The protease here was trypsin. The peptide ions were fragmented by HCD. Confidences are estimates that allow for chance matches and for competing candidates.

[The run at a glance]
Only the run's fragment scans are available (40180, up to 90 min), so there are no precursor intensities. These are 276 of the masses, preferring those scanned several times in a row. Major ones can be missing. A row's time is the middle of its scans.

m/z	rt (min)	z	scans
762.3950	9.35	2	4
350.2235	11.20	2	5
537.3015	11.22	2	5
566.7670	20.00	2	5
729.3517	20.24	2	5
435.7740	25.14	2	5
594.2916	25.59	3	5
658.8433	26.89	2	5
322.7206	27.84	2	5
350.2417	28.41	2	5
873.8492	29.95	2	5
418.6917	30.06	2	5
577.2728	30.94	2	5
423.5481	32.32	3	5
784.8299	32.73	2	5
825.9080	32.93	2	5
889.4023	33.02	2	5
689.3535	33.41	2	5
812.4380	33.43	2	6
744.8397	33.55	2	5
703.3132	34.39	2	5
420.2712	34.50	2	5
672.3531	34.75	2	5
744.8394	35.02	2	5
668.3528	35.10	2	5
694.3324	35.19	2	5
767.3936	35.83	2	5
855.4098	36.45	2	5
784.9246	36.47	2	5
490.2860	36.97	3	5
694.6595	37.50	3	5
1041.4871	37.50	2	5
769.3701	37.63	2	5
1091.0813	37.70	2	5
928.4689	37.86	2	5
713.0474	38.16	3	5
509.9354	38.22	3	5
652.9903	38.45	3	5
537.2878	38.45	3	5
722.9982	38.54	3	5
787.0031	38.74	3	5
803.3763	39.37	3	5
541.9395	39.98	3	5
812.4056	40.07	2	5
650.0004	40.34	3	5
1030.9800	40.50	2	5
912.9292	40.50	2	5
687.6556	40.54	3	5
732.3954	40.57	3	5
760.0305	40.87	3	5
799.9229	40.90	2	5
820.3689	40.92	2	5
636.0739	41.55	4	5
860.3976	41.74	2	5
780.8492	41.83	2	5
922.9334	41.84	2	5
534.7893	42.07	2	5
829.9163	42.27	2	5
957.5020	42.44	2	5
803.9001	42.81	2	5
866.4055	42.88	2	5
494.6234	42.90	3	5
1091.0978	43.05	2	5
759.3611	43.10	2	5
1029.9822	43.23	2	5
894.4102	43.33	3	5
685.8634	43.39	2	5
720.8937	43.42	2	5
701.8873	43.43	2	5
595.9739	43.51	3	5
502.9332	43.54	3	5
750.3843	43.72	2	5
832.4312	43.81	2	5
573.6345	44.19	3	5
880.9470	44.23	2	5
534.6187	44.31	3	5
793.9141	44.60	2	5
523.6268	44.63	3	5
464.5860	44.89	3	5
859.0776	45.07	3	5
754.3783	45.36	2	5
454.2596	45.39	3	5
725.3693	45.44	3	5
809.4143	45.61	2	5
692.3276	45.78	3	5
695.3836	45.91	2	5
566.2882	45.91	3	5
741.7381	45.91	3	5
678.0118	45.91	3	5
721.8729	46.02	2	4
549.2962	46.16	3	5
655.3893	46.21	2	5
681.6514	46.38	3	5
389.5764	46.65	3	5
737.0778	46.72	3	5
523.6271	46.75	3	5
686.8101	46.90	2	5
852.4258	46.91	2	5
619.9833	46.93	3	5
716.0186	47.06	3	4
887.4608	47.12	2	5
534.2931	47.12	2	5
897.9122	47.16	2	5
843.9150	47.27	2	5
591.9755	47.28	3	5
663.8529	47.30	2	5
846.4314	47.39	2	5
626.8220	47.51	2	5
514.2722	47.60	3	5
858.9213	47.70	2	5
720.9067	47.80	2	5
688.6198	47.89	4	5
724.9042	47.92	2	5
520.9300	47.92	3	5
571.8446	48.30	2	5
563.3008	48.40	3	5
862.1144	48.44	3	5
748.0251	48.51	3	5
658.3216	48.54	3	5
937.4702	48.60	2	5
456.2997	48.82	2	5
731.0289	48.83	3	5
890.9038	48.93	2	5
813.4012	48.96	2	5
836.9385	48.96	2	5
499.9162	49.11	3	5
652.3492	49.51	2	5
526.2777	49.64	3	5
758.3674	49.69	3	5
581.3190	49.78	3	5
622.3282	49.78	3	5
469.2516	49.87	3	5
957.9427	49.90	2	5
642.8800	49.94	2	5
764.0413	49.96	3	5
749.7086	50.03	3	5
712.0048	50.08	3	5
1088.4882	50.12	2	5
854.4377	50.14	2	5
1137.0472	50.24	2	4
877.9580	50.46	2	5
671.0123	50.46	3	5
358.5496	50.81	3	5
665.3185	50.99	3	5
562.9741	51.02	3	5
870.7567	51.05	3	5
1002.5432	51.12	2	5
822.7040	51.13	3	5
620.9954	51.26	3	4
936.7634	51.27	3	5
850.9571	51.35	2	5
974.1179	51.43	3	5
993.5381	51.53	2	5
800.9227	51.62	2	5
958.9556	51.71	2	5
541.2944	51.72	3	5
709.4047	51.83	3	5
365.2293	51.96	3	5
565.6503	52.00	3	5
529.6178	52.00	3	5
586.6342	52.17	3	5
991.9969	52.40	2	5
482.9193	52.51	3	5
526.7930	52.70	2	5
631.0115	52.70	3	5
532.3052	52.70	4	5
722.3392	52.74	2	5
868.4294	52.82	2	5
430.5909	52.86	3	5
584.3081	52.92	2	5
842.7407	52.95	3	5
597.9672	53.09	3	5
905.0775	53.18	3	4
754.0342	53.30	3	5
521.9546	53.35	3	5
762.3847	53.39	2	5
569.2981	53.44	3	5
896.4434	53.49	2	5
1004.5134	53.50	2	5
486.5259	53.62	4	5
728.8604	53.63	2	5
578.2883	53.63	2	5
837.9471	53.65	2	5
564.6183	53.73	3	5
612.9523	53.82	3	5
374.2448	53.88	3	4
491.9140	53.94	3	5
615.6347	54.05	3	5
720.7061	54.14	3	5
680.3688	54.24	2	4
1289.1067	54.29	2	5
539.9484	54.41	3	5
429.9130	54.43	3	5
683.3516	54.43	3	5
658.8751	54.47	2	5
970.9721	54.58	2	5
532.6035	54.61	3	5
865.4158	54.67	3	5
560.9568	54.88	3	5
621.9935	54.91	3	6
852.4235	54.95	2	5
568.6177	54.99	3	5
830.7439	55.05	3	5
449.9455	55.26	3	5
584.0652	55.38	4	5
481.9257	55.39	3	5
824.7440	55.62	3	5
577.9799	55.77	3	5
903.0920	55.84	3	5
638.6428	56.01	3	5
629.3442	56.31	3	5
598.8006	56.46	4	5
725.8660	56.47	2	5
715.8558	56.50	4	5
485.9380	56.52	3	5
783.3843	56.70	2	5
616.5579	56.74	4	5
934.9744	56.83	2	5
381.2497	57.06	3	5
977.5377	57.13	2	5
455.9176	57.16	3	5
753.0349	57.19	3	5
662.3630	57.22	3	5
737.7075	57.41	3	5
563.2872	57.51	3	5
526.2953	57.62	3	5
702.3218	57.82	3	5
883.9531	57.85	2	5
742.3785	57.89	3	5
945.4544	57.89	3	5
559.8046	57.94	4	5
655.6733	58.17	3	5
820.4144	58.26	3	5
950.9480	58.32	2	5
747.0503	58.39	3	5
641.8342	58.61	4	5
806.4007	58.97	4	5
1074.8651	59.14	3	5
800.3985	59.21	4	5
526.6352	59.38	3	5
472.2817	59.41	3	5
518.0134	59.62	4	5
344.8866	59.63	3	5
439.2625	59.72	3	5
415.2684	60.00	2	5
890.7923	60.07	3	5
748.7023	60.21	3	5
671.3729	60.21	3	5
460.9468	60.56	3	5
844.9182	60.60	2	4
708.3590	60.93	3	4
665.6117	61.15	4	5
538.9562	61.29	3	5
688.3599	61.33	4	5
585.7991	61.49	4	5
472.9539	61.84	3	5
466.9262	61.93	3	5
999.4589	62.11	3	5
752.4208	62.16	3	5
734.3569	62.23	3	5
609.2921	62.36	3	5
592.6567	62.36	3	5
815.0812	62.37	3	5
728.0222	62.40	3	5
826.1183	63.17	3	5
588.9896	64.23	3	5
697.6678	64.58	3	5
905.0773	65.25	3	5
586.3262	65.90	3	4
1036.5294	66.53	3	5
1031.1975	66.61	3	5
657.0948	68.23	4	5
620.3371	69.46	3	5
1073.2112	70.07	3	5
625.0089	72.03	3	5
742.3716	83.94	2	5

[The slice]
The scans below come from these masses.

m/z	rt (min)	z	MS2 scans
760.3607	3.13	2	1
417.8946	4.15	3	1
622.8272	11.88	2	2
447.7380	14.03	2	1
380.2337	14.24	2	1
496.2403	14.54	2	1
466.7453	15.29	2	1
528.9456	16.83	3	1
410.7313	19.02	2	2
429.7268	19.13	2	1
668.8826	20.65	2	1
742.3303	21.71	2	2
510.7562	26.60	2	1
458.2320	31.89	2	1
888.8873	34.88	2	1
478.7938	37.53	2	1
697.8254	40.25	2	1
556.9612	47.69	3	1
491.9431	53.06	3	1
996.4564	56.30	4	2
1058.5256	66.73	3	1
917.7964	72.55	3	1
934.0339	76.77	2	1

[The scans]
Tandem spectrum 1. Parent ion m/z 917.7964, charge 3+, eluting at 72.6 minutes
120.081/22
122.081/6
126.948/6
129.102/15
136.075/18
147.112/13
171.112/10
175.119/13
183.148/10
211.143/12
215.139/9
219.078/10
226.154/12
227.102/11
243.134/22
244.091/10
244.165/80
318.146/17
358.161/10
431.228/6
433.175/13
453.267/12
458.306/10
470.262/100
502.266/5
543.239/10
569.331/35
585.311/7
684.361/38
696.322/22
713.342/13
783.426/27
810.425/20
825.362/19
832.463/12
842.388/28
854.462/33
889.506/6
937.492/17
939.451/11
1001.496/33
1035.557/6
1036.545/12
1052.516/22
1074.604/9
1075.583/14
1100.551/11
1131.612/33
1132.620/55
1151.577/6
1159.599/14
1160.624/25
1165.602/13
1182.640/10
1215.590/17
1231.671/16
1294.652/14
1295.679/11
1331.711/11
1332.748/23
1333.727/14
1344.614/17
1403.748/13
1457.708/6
Matched peaks: y(1)+ +K 147.112; y(2)+ +P 244.165; y(4)+ +PE 470.262; y(5)+ +V 569.331; y(6)+ +D 684.361; y(7)+ +V 783.426; y(8)+ +A 854.462; y(9)+ +M(ox) 1001.496; y(10)+ +V 1100.551; y(11)+ +D 1215.590; y(12)+ +E 1344.614; y(13)+ +L 1457.708; b(2)+ +VA 171.112; b(5)+ +NEE 543.239; b(7)+ +GI 713.342; b(8)+ +E 842.388; b(9)+ +P 939.451; b(10)+ +L 1052.516; b(11)+ +L 1165.602; b(12)+ +E 1294.652; y(1)-H2O+ 129.102; y(2)-H2O+ 226.154; y(9)-CH4SO+ 937.492; b(7)-NH3+ 696.322; b(8)-NH3+ 825.362; int PL-CO 183.148; int PL 211.143; int IE-CO 215.139; int M(ox)A 219.078; int EP 227.102; int IE 243.134; int NE 244.091; int VM(ox)A 318.146; int LED 358.161; int DVM(ox)A 433.175; int IEPL 453.267
ID: VANEEGIEPLLELEDVM(ox)AVDVPEPK, very strong, 99%

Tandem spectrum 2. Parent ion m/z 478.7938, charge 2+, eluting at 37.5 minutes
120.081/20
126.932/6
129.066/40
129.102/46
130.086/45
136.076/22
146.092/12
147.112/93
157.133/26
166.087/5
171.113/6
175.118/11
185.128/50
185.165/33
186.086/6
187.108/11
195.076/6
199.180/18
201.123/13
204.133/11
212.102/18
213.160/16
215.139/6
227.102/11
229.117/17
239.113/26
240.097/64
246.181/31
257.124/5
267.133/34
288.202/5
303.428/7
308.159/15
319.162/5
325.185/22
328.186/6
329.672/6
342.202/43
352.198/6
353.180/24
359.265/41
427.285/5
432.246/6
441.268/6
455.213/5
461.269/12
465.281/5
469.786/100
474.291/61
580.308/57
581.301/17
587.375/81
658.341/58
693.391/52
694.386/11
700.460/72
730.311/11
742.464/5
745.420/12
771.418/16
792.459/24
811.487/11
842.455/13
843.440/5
Matched peaks: y(1)+ +K 147.112; y(2)+ +V 246.181; y(3)+ +L 359.265; y(4)+ +D 474.291; y(5)+ +L 587.375; y(6)+ +I 700.460; b(2)+ +QQ 257.124; y(1)-H2O+ 129.102; y(1)-NH3+ 130.086; y(7)-NH3+ 811.487; b(2)-H2O+ 239.113; b(2)-NH3+ 240.097; b(3)-H2O+ 352.198; b(3)-NH3+ 353.180; b(4)-H2O+ 465.281; b(5)-H2O+ 580.308; b(6)-H2O+ 693.391; b(7)-H2O+ 792.459; precursor-H2O++ 469.786; int LV-CO 185.165; int LD-CO 201.123; int LV 213.160; int LD 229.117; int DLV 328.186; int ILD 342.202; int LDLV 441.268
ID: QQILDLVK, very strong, 99%

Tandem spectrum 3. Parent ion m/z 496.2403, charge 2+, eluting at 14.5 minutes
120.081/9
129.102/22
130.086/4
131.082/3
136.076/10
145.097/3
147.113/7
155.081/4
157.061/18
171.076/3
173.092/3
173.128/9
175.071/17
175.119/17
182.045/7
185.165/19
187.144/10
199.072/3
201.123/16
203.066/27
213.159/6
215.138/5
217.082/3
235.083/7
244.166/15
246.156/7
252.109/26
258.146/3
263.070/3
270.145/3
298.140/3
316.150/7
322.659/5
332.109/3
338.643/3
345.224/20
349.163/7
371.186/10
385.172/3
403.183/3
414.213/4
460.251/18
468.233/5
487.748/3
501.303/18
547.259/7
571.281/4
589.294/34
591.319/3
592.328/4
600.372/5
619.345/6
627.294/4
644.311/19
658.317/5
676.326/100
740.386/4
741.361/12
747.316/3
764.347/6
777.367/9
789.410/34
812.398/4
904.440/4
Matched peaks: y(1)+ +R 175.119; y(2)+ +A 246.156; y(3)+ +V 345.224; y(4)+ +D 460.251; y(5)+ +E 589.294; y(6)+ +S 676.326; y(7)+ +L 789.410; y(8)+ +D 904.440; b(2)+ +SD 203.066; b(3)+ +L 316.150; b(4)+ +S 403.183; y(5)-H2O+ 571.281; y(6)-H2O+ 658.317; b(3)-H2O+ 298.140; b(4)-H2O+ 385.172; a(2)+ 175.071; int LS-CO 173.128; int SE-H2O 199.072; int LS 201.123; int SE 217.082; int SED 332.109
ID: SDLSEDVAR, very strong, 99%

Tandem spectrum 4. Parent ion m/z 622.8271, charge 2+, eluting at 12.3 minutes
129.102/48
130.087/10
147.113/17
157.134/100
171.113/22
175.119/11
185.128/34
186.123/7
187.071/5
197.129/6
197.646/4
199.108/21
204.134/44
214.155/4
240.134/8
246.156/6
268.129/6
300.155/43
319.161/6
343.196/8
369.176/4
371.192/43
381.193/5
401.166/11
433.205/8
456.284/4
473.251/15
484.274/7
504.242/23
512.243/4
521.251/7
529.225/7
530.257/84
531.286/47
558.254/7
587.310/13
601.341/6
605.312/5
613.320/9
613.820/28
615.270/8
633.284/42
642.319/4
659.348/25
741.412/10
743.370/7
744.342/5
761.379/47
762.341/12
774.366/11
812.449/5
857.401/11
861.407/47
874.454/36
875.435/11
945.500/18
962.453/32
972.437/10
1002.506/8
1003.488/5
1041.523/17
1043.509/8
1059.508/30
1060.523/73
Matched peaks: y(1)+ +K 147.113; y(2)+ +G 204.134; y(3)+ +D 319.161; y(4)+ +N 433.205; y(5)+ +A 504.242; y(6)+ +E 633.284; y(7)+ +K 761.379; y(7)++ 381.193; y(9)+ +AL 945.500; y(9)++ 473.251; y(10)+ +D 1060.523; y(11)++ +I 587.310; b(2)+ +AI 185.128; b(3)+ +D 300.155; b(4)+ +A 371.192; b(5)+ +L 484.274; b(7)+ +KE 741.412; b(8)+ +A 812.449; b(10)+ +ND 1041.523; y(1)-H2O+ 129.102; y(1)-NH3+ 130.087; y(2)-H2O+ 186.123; y(6)-H2O+ 615.270; y(7)-H2O+ 743.370; y(10)-NH3+ 1043.509; a(2)+ 157.134; a(4)+ 343.196; a(5)+ 456.284; precursor-H2O++ 613.820; int DA 187.071
ID: AIDALKEANDGK, very strong, 99%

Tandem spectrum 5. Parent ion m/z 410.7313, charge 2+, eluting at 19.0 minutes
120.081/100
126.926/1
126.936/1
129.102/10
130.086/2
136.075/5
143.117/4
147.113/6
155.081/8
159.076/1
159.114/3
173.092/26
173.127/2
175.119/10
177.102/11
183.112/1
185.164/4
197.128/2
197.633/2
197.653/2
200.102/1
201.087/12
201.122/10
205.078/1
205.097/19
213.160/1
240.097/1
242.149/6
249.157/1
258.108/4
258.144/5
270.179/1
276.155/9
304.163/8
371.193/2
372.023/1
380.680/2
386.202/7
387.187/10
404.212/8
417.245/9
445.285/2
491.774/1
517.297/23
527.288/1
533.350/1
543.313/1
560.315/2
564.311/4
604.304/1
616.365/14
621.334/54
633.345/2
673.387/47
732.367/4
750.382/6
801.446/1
Matched peaks: y(1)+ +K 147.113; y(2)+ +E 276.155; y(3)+ +Q 404.212; y(4)+ +I 517.297; y(5)+ +V 616.365; y(6)+ +G 673.387; b(2)+ +FG 205.097; b(3)+ +V 304.163; b(4)+ +I 417.245; y(1)-H2O+ 129.102; y(1)-NH3+ 130.086; y(2)-H2O+ 258.144; y(3)-H2O+ 386.202; y(3)-NH3+ 387.187; a(2)+ 177.102; int VI-CO 185.164; int VI 213.160; int QE-H2O 240.097; int IQ 242.149; int QE 258.108; int GVI 270.179; int IQE 371.193; imm. F 120.081
ID: FGVIQEK, very strong, 99%

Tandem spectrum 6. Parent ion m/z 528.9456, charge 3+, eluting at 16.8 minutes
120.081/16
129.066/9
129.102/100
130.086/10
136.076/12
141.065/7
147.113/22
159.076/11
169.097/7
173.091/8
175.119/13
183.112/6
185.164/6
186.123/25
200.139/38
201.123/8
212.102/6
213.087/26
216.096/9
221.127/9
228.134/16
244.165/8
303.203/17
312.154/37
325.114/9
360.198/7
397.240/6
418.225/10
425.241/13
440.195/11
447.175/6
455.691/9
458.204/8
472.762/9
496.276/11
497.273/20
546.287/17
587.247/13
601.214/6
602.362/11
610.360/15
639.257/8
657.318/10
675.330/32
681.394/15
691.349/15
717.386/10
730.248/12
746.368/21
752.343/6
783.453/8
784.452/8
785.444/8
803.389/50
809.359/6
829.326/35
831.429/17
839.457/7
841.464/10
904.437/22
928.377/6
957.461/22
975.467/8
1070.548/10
Matched peaks: y(1)+ +K 147.113; y(3)+ +GV 303.203; y(4)+ +D 418.225; y(5)+ +Q 546.287; y(6)+ +E 675.330; y(7)+ +A 746.368; y(8)+ +G 803.389; y(9)+ +T 904.437; y(10)+ +A 975.467; b(2)+ +GK 186.123; b(5)+ +PDV 497.273; b(6)+ +L 610.360; b(7)+ +A 681.394; b(9)+ +TG 839.457; y(1)-H2O+ 129.102; y(1)-NH3+ 130.086; y(6)-H2O+ 657.318; y(10)-H2O+ 957.461; y(11)-H2O+ 1070.548; y(14)-H2O++ 691.349; b(2)-NH3+ 169.097; int PDV 312.154; int PDVL 425.241; int PDVLA 496.276
ID: GKPDVLATGAEQDGVK, very strong, 99%

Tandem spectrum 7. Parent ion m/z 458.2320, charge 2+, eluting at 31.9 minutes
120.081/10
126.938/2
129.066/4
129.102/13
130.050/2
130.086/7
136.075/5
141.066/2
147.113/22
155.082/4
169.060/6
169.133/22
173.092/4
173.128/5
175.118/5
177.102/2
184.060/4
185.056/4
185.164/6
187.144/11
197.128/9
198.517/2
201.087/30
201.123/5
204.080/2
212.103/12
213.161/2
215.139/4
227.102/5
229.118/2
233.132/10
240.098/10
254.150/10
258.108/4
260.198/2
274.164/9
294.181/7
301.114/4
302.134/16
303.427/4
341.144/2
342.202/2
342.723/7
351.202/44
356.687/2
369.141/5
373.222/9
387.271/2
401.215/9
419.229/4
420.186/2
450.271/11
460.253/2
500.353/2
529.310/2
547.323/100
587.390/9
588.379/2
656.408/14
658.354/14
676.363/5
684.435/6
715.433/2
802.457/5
Matched peaks: y(1)+ +K 147.113; y(2)+ +F 294.181; y(3)+ +G 351.202; y(4)+ +V 450.271; y(5)+ +P 547.323; y(5)++ 274.164; y(6)+ +E 676.363; b(2)+ +(pyro)-QG 169.060; b(3)+ +A 240.098; b(4)+ +E 369.141; y(1)-H2O+ 129.102; y(1)-NH3+ 130.086; y(6)-H2O+ 658.354; a(2)+ 141.066; a(3)+ 212.103; a(4)+ 341.144; int GA 129.066; int PV-CO 169.133; int AE-CO 173.092; int PV 197.128; int AE 201.087; int EP 227.102; int PVG 254.150; int GAE 258.108; int PVGF 401.215; imm. F 120.081
ID: (pyro)-QGAEPVGFK, very strong, 99%

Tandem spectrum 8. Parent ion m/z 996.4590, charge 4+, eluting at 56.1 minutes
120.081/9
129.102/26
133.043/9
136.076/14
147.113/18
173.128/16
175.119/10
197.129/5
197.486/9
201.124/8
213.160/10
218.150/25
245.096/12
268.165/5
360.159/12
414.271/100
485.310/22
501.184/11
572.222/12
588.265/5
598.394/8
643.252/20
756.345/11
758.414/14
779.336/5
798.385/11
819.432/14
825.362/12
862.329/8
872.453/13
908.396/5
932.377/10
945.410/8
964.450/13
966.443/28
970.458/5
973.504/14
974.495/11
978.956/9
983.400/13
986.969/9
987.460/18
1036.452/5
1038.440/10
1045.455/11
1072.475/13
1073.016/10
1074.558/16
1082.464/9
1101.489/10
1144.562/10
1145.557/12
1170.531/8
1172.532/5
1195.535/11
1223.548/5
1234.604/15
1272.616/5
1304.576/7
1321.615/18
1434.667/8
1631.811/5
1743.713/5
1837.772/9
Matched peaks: none made
ID: unassigned

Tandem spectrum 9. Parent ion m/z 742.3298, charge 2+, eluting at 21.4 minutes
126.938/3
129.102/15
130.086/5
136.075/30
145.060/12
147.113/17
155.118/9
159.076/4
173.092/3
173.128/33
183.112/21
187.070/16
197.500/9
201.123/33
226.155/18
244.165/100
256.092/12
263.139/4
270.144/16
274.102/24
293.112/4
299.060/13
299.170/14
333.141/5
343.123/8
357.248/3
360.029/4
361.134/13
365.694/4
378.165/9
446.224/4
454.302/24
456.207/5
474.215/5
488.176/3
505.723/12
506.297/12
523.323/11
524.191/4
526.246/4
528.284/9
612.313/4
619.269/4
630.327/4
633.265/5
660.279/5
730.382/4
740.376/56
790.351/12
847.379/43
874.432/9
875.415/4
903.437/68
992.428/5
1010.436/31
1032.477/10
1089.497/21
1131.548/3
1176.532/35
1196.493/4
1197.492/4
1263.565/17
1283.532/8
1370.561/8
Matched peaks: y(1)+ +K 147.113; y(2)+ +P 244.165; y(3)+ +L 357.248; y(5)+ +C(cam)P(ox) 630.327; y(6)+ +C(cam) 790.351; y(7)+ +G 847.379; y(8)+ +Y 1010.436; y(8)++ 505.723; y(10)+ +GE 1196.493; y(11)+ +S 1283.532; y(12)+ +S 1370.561; b(2)+ +LS 201.123; b(5)+ +SGE 474.215; y(1)-H2O+ 129.102; y(1)-NH3+ 130.086; y(2)-H2O+ 226.155; y(11)-H2O++ 633.265; b(2)-H2O+ 183.112; b(3)-H2O+ 270.144; b(5)-H2O+ 456.207; b(6)-H2O+ 619.269; a(2)+ 173.128; a(5)+ 446.224; int SG 145.060; int GE-CO 159.076; int GE 187.070; int SGE-H2O 256.092; int SGE 274.102; int EY 293.112; int SSGE 361.134; imm. Y 136.075; y(10)+ M+1 1197.492
ID: LSSGEYGC(cam)C(cam)P(ox)LPK, strong, 90%

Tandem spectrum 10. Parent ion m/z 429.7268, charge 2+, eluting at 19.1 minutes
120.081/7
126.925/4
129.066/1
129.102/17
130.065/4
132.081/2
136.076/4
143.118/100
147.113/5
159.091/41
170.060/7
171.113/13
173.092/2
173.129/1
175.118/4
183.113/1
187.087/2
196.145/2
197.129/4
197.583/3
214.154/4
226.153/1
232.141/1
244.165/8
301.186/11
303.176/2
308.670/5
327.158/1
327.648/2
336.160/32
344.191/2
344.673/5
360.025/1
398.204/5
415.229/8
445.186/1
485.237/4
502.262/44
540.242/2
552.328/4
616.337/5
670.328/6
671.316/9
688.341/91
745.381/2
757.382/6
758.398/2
Matched peaks: y(1)+ +K 147.113; y(2)+ +P 244.165; y(3)+ +G 301.186; y(4)+ +N 415.229; y(5)+ +S 502.262; y(6)+ +W 688.341; y(6)++ 344.673; b(2)+ +GL 171.113; y(1)-H2O+ 129.102; y(2)-H2O+ 226.153; y(4)-NH3+ 398.204; y(5)-NH3+ 485.237; y(6)-H2O+ 670.328; y(6)-NH3+ 671.316; y(6)-NH3++ 336.160; a(2)+ 143.118; imm. W 159.091
ID: GLWSNGPK, very strong, 98%

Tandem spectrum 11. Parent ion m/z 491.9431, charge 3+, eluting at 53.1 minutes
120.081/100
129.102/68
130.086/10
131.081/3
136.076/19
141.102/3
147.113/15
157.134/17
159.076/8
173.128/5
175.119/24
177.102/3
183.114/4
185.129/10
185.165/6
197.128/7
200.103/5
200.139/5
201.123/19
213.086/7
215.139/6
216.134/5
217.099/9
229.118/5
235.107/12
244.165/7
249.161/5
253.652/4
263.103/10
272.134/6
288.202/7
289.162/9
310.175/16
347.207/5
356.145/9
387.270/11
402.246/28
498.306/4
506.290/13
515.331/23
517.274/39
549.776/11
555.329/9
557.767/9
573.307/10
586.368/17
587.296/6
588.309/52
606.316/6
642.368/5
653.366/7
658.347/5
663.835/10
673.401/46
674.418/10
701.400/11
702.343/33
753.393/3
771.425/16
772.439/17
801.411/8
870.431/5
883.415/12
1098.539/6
Matched peaks: y(1)+ +R 175.119; y(2)+ +L 288.202; y(3)+ +V 387.270; y(4)+ +Q 515.331; y(5)+ +A 586.368; y(6)+ +S 673.401; b(3)+ +KFA 347.207; b(5)+ +PE 573.307; b(6)+ +E 702.343; b(7)+ +V 801.411; y(4)-NH3+ 498.306; b(8)-H2O+ 870.431; int PEE 356.145; imm. F 120.081
ID: KFAPEEVSAQVLR, strong, 90%

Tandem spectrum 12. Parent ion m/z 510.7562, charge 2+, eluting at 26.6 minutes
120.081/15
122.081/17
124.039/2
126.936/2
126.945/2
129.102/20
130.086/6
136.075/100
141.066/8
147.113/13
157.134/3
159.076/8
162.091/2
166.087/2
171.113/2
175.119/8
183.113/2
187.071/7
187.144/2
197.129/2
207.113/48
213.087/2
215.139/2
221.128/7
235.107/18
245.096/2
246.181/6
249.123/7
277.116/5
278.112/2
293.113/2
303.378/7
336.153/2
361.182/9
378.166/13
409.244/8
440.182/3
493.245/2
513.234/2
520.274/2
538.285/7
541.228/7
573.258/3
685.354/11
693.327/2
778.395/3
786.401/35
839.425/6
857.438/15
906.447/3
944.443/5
Matched peaks: y(1)+ +K 147.113; y(2)+ +V 246.181; y(3)+ +Y 409.244; y(4)+ +E 538.285; y(5)+ +F 685.354; y(6)+ +T 786.401; y(7)+ +A 857.438; b(2)+ +YA 235.107; b(3)+ +T 336.153; y(1)-H2O+ 129.102; y(1)-NH3+ 130.086; y(4)-H2O+ 520.274; y(7)-H2O+ 839.425; a(2)+ 207.113; int TF-CO 221.128; int TF 249.123; int FE 277.116; int EY 293.113; int TFE 378.166; int FEY 440.182; int TFEY 541.228; imm. F 120.081; imm. Y 136.075
ID: YATFEYVK, very strong, 99%

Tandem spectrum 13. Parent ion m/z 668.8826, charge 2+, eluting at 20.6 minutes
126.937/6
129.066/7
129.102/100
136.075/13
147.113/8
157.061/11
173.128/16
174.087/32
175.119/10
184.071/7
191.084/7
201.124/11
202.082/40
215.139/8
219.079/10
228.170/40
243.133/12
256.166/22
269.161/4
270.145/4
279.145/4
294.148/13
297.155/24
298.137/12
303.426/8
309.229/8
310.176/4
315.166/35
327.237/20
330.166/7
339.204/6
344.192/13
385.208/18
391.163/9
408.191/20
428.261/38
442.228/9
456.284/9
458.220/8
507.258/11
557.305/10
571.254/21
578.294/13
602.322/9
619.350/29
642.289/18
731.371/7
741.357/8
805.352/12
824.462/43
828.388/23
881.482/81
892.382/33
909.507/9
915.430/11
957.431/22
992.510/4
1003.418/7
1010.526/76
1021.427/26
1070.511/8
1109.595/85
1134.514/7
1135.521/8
Matched peaks: y(1)+ +R 175.119; y(4)+ +PGV 428.261; y(5)+ +E 557.305; y(8)+ +PGI 824.462; y(9)+ +G 881.482; y(10)+ +E 1010.526; y(11)+ +V 1109.595; y(12)++ +K 619.350; b(2)+ +VK 228.170; b(3)+ +V 327.237; b(4)+ +E 456.284; b(9)+ 909.507; y(10)-H2O+ 992.510; b(3)-H2O+ 309.229
ID: VKVEGPGIEPGVR, very strong, 99%
Likely also present: NSLESYAYNM(ox)K/2 at m/z 668.30, with y(1)+ 147.113; b(2)+ 202.082; y(2)+ 294.148; b(3)+ 315.166; y(3)+ 408.191; y(4)+ 571.254; y(5)+ 642.289; y(6)+ 805.352; y(7)+ 892.382; y(8)+ 1021.427; y(9)+ 1134.514

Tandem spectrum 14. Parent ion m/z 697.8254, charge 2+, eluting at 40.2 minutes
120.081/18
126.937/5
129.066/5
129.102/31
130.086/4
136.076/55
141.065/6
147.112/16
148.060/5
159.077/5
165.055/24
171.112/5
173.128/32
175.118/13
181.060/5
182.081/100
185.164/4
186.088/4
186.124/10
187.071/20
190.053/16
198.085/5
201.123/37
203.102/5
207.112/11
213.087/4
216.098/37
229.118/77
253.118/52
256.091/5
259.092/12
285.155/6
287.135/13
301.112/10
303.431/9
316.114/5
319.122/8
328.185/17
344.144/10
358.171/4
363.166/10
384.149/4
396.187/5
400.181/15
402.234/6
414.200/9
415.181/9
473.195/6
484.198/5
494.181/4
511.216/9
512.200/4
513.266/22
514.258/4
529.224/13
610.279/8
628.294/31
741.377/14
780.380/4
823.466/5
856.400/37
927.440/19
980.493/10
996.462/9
Matched peaks: y(1)+ +Y 182.081; y(2)+ +A 253.118; b(2)+ +VE 229.118; b(3)+ +V 328.185; b(5)+ +GQ 513.266; b(6)+ +D 628.294; b(7)+ +L 741.377; b(8)+ +D 856.400; b(9)+ +A 927.440; y(3)-H2O+ 363.166; b(6)-H2O+ 610.279; b(10)-H2O+ 996.462; a(2)+ 201.123; int AS-H2O 141.065; int AS 159.077; int GQ 186.088; int DA 187.071; int SQ-H2O 198.085; int SQ 216.098; int VGQ 285.155; int ASQ 287.135; int GQD 301.112; int DLD 344.144; int ASQA 358.171; int VGQD 400.181; int EVGQ 414.200; int DLDA 415.181; imm. Y 136.076
ID: VEVGQDLDASQAY, very strong, 99%

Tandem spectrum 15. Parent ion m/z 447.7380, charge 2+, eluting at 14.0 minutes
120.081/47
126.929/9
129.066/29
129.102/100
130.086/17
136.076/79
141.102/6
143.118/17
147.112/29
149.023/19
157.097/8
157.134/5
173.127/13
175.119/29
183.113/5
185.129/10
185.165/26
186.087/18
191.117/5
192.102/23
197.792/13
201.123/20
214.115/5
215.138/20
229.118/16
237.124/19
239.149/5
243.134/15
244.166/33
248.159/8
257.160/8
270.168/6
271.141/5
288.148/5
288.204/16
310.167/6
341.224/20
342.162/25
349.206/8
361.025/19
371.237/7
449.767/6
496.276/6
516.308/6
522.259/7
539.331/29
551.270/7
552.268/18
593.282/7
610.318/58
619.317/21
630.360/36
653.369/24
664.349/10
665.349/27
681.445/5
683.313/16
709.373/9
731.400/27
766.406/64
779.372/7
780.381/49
Matched peaks: y(1)+ +K 147.112; y(2)+ +T 248.159; y(3)+ +T 349.206; y(4)+ +F 496.276; y(5)+ +N 610.318; y(7)+ +GV 766.406; b(2)+ +GA 129.066; b(3)+ +G 186.087; y(1)-H2O+ 129.102; y(1)-NH3+ 130.086; y(5)-NH3+ 593.282; int GVN 271.141; imm. F 120.081
ID: GAGVNFTTK, very strong, 99%

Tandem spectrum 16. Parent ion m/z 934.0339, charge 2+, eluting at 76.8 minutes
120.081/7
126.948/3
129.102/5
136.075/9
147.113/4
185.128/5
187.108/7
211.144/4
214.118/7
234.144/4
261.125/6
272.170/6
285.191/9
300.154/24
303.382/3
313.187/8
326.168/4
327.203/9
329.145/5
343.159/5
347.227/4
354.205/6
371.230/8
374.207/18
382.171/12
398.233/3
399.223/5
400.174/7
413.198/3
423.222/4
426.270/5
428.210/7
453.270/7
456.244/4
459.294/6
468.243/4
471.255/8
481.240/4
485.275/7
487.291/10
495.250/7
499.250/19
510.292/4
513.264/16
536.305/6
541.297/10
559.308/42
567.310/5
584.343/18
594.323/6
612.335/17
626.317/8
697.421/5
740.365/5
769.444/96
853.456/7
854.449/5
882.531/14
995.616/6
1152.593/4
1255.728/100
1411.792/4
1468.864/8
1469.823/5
Matched peaks: y(1)+ +K 147.113; y(2)+ +S 234.144; y(3)+ +L 347.227; y(5)+ +PD 559.308; y(7)+ +PL 769.444; y(8)+ +I 882.531; y(9)+ +L 995.616; y(11)+ +PY 1255.728; b(2)+ +IA 185.128; b(3)+ +D 300.154; b(4)+ +V 399.223; b(5)+ +G 456.244; b(6)+ +G 513.264; b(7)+ +V 612.335; y(1)-H2O+ 129.102; y(5)-H2O+ 541.297; b(6)-H2O+ 495.250; b(7)-H2O+ 594.323; b(9)-H2O+ 854.449; a(4)+ 371.230; a(6)+ 485.275; a(7)+ 584.343; int IP 211.144; int VGG 214.118; int PY 261.125; int VGGV 313.187; int LPD 326.168; int DVGG 329.145; int ADVG 343.159; int PYL 374.207; int PLPD 423.222; int PYLI 487.291; int PLPDL 536.305; imm. Y 136.075
ID: IADVGGVPYLIPLPDLSK, very strong, 99%

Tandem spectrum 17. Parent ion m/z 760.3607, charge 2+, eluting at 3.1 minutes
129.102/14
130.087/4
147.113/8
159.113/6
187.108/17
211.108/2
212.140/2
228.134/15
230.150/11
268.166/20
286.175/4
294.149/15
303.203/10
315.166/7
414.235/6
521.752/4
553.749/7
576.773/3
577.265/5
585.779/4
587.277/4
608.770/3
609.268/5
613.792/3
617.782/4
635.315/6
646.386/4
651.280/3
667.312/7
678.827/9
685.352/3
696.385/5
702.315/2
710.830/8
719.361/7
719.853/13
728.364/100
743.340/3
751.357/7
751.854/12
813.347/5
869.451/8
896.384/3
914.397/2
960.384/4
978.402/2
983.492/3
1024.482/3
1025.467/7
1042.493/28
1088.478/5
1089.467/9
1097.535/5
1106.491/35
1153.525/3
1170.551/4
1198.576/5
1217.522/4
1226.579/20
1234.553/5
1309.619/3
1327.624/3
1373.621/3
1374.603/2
Matched peaks: y(1)+ +K 147.113; y(2)+ +M(ox) 294.149; y(5)+ +NNE 651.280; y(9)+ 1106.491; y(9)++ 553.749; y(10)+ +Q 1234.553; y(10)++ 617.782; y(11)++ +V 667.312; y(12)++ +S 710.830; b(2)+ +VS 187.108; b(3)+ +V 286.175; b(4)+ +Q 414.235; b(8)+ 869.451; b(9)+ +N 983.492; b(10)+ +N 1097.535; b(11)+ +E 1226.579; b(11)++ 613.792; b(12)+ +M(ox) 1373.621; y(1)-H2O+ 129.102; y(1)-NH3+ 130.087; y(2)-CH4SO+ 230.150; y(5)-CH4SO+ 587.277; y(9)-CH4SO+ 1042.493; y(9)-H2O+ 1088.478; y(9)-NH3+ 1089.467; y(9)-CH4SO++ 521.752; y(10)-CH4SO+ 1170.551; y(10)-NH3+ 1217.522; y(10)-CH4SO++ 585.779; y(10)-H2O++ 608.770; y(10)-NH3++ 609.268; y(11)-CH4SO++ 635.315; y(12)-CH4SO++ 678.827; y(12)-NH3++ 702.315; b(3)-H2O+ 268.166; b(12)-CH4SO+ 1309.619; a(2)+ 159.113; a(11)+ 1198.576; precursor-CH4SO++ 728.364; precursor-H2O++ 751.357; precursor-NH3++ 751.854; int VQ 228.134; int SVQ 315.166
ID: VSVQPSRDNNEM(ox)K, very strong, 99%

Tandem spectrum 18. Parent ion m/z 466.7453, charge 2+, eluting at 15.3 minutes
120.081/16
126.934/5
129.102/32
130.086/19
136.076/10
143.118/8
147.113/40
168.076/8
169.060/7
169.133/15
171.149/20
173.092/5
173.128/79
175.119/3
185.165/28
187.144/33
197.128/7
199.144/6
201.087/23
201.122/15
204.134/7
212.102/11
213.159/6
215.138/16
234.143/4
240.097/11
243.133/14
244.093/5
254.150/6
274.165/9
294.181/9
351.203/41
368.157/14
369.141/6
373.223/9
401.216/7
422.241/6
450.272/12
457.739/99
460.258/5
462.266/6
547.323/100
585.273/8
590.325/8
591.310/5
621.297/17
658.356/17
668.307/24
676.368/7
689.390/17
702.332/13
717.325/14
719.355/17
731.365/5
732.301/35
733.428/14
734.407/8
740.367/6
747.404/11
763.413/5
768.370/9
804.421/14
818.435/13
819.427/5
Relative to scan 7, this peptide measures about 17.03 Da heavier. Shared peaks include that scan's y(1)+, y(2)+, y(3)+, y(4)+, y(5)+, y(5)++ and y(6)+.
Matched peaks: y(1)+ +K 147.113; y(2)+ +F 294.181; y(3)+ +G 351.203; y(4)+ +V 450.272; y(5)+ +P 547.323; y(5)++ 274.165; y(6)+ +E 676.368; y(7)+ +A 747.404; y(8)+ +G 804.421; y(1)-H2O+ 129.102; y(1)-NH3+ 130.086; y(6)-H2O+ 658.356; b(2)-H2O+ 168.076; b(2)-NH3+ 169.060; b(3)-NH3+ 240.097; b(4)-H2O+ 368.157; b(4)-NH3+ 369.141; b(7)-H2O+ 621.297; b(8)-H2O+ 768.370; precursor-H2O++ 457.739; int PV-CO 169.133; int AE-CO 173.092; int PV 197.128; int AE 201.087; int PVG 254.150; int PVGF 401.216; imm. F 120.081
ID: QGAEPVGFK, very strong, 99%

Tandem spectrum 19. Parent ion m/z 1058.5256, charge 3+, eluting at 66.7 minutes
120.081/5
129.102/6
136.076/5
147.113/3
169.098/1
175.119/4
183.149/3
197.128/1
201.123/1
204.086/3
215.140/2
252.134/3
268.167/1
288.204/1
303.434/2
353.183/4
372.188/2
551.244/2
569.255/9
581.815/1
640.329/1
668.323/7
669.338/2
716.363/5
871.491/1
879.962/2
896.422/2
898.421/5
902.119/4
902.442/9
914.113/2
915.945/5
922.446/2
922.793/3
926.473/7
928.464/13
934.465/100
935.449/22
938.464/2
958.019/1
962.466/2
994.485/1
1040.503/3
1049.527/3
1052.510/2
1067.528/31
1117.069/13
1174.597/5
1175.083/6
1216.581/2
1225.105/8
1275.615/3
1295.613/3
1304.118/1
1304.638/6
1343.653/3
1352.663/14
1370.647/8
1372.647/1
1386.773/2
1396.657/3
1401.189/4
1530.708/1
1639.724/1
Matched peaks: none made
ID: no peptide assigned

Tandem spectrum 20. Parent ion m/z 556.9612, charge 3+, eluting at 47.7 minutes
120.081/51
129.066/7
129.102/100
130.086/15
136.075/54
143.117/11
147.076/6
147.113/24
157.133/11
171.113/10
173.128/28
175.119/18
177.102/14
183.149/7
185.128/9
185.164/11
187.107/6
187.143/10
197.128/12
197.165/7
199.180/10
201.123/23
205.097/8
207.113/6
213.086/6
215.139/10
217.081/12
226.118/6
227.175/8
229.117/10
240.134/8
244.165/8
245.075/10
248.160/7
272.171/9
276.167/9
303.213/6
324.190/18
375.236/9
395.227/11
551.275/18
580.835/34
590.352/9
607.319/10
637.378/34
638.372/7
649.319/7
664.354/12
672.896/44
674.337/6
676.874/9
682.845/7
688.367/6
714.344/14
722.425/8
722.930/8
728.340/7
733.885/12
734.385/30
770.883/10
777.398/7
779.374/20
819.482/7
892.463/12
Matched peaks: y(1)+ +K 147.113; y(5)+ 551.275; y(6)+ +I 664.354; y(7)+ +D 779.374; y(8)+ +I 892.463; y(12)++ 714.344; y(13)++ +I 770.883; b(5)+ 649.319; y(1)-H2O+ 129.102; y(1)-NH3+ 130.086; imm. Y 136.075
ID: KIDYEKIDISSSE(me)K, strong, 85% / anything else, very weak, 15%

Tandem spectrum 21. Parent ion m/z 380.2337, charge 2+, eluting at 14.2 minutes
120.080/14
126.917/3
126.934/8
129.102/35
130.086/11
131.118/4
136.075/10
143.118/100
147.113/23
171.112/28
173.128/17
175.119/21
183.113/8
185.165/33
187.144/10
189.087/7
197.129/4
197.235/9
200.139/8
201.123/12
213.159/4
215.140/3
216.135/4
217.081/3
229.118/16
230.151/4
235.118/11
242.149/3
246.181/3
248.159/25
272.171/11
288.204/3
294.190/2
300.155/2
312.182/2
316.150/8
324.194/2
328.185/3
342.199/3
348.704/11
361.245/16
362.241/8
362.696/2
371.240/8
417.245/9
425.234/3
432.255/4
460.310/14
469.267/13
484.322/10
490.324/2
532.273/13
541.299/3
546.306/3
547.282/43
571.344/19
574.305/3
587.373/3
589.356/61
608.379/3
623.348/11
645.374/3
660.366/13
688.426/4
Matched peaks: y(1)+ +K 147.113; y(2)+ +T 248.159; y(3)+ +L 361.245; y(4)+ +V 460.310; y(5)+ +E 589.356; y(6)+ +V 688.426; b(2)+ +AV 171.112; b(3)+ +E 300.155; y(1)-H2O+ 129.102; y(1)-NH3+ 130.086; y(2)-H2O+ 230.151; y(5)-H2O+ 571.344; a(2)+ 143.118; int VL-CO 185.165; int LT-CO 187.144; int LT-H2O 197.129; int VE-CO 201.123; int VL 213.159; int LT 215.140; int VE 229.118; int VEV 328.185
ID: AVEVLTK, strong, 90%

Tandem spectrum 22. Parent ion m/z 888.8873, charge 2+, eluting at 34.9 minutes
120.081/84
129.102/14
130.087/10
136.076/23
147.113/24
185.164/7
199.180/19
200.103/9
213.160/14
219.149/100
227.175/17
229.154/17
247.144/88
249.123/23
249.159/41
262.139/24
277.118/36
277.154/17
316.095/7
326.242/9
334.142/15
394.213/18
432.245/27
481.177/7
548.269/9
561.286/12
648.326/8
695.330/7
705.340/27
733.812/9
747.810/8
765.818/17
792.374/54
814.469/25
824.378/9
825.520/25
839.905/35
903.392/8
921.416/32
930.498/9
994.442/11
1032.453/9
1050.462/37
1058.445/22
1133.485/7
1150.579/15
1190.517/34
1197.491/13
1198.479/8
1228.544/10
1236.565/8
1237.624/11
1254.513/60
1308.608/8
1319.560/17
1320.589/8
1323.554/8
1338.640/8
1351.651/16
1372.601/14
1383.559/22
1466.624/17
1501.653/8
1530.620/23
Matched peaks: y(1)+ +K 147.113; y(2)+ +D 262.139; y(4)+ +GL 432.245; y(5)+ +E 561.286; y(6)+ +S 648.326; y(7)+ +G 705.340; y(8)+ +S 792.374; y(9)+ +E 921.416; y(10)+ +E 1050.462; y(11)+ +M(ox) 1197.491; y(12)+ +G 1254.513; y(13)+ +E 1383.559; y(14)+ +F 1530.620; y(14)++ 765.818; b(2)+ +FV 247.144; b(3)+ +F 394.213; y(1)-H2O+ 129.102; y(1)-NH3+ 130.087; y(10)-H2O+ 1032.453; y(12)-CH4SO+ 1190.517; y(13)-CH4SO+ 1319.560; y(14)-CH4SO+ 1466.624; y(14)-CH4SO++ 733.812; b(11)-H2O+ 1198.479; a(2)+ 219.149; int FE-CO 249.123; int FE 277.118; int FEG 334.142; int FEGM(ox) 481.177; imm. F 120.081
ID: FVFEGM(ox)EESGSEGLDK, very strong, 99%

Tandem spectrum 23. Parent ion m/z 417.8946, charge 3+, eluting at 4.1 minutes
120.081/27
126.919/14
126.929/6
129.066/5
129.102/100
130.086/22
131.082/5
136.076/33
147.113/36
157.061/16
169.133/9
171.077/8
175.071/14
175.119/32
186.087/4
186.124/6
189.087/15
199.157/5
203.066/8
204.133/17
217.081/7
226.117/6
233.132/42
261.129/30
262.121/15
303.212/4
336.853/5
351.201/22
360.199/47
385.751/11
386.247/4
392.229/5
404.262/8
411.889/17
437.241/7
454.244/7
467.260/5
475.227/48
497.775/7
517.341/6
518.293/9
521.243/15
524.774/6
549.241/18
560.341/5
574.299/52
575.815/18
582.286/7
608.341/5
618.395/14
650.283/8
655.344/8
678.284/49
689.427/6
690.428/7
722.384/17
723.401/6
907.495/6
Matched peaks: y(1)+ +K 147.113; y(2)+ +G 204.133; y(3)+ +F 351.201; y(6)+ +SGI 608.341; y(8)+ +GG 722.384; y(10)+ +GK 907.495; y(11)++ +K 518.293; y(12)++ +D 575.815; b(2)+ +TD 217.081; b(11)++ 524.774; y(1)-H2O+ 129.102; y(1)-NH3+ 130.086; y(2)-H2O+ 186.124; a(2)+ 189.087; precursor-H2O+++ 411.889; imm. F 120.081
ID: TDKGKGGSGIFGK, very strong, 99%

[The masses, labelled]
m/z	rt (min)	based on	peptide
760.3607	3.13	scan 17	VSVQPSRDNNEM(ox)K
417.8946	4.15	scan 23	TDKGKGGSGIFGK
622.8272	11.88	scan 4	AIDALKEANDGK
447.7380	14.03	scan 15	GAGVNFTTK
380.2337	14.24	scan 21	AVEVLTK
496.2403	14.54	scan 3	SDLSEDVAR
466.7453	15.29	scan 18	QGAEPVGFK
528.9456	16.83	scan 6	GKPDVLATGAEQDGVK
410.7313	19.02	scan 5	FGVIQEK
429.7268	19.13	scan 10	GLWSNGPK
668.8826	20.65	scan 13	VKVEGPGIEPGVR
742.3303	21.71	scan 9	LSSGEYGC(cam)C(cam)P(ox)LPK
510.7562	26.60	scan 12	YATFEYVK
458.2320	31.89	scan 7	(pyro)-QGAEPVGFK
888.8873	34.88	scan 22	FVFEGM(ox)EESGSEGLDK
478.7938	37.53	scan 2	QQILDLVK
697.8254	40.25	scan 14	VEVGQDLDASQAY
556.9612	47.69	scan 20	KIDYEKIDISSSE(me)K
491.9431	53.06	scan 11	KFAPEEVSAQVLR
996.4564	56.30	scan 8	not assigned
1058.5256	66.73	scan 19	not assigned
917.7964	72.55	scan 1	VANEEGIEPLLELEDVM(ox)AVDVPEPK
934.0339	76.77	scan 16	IADVGGVPYLIPLPDLSK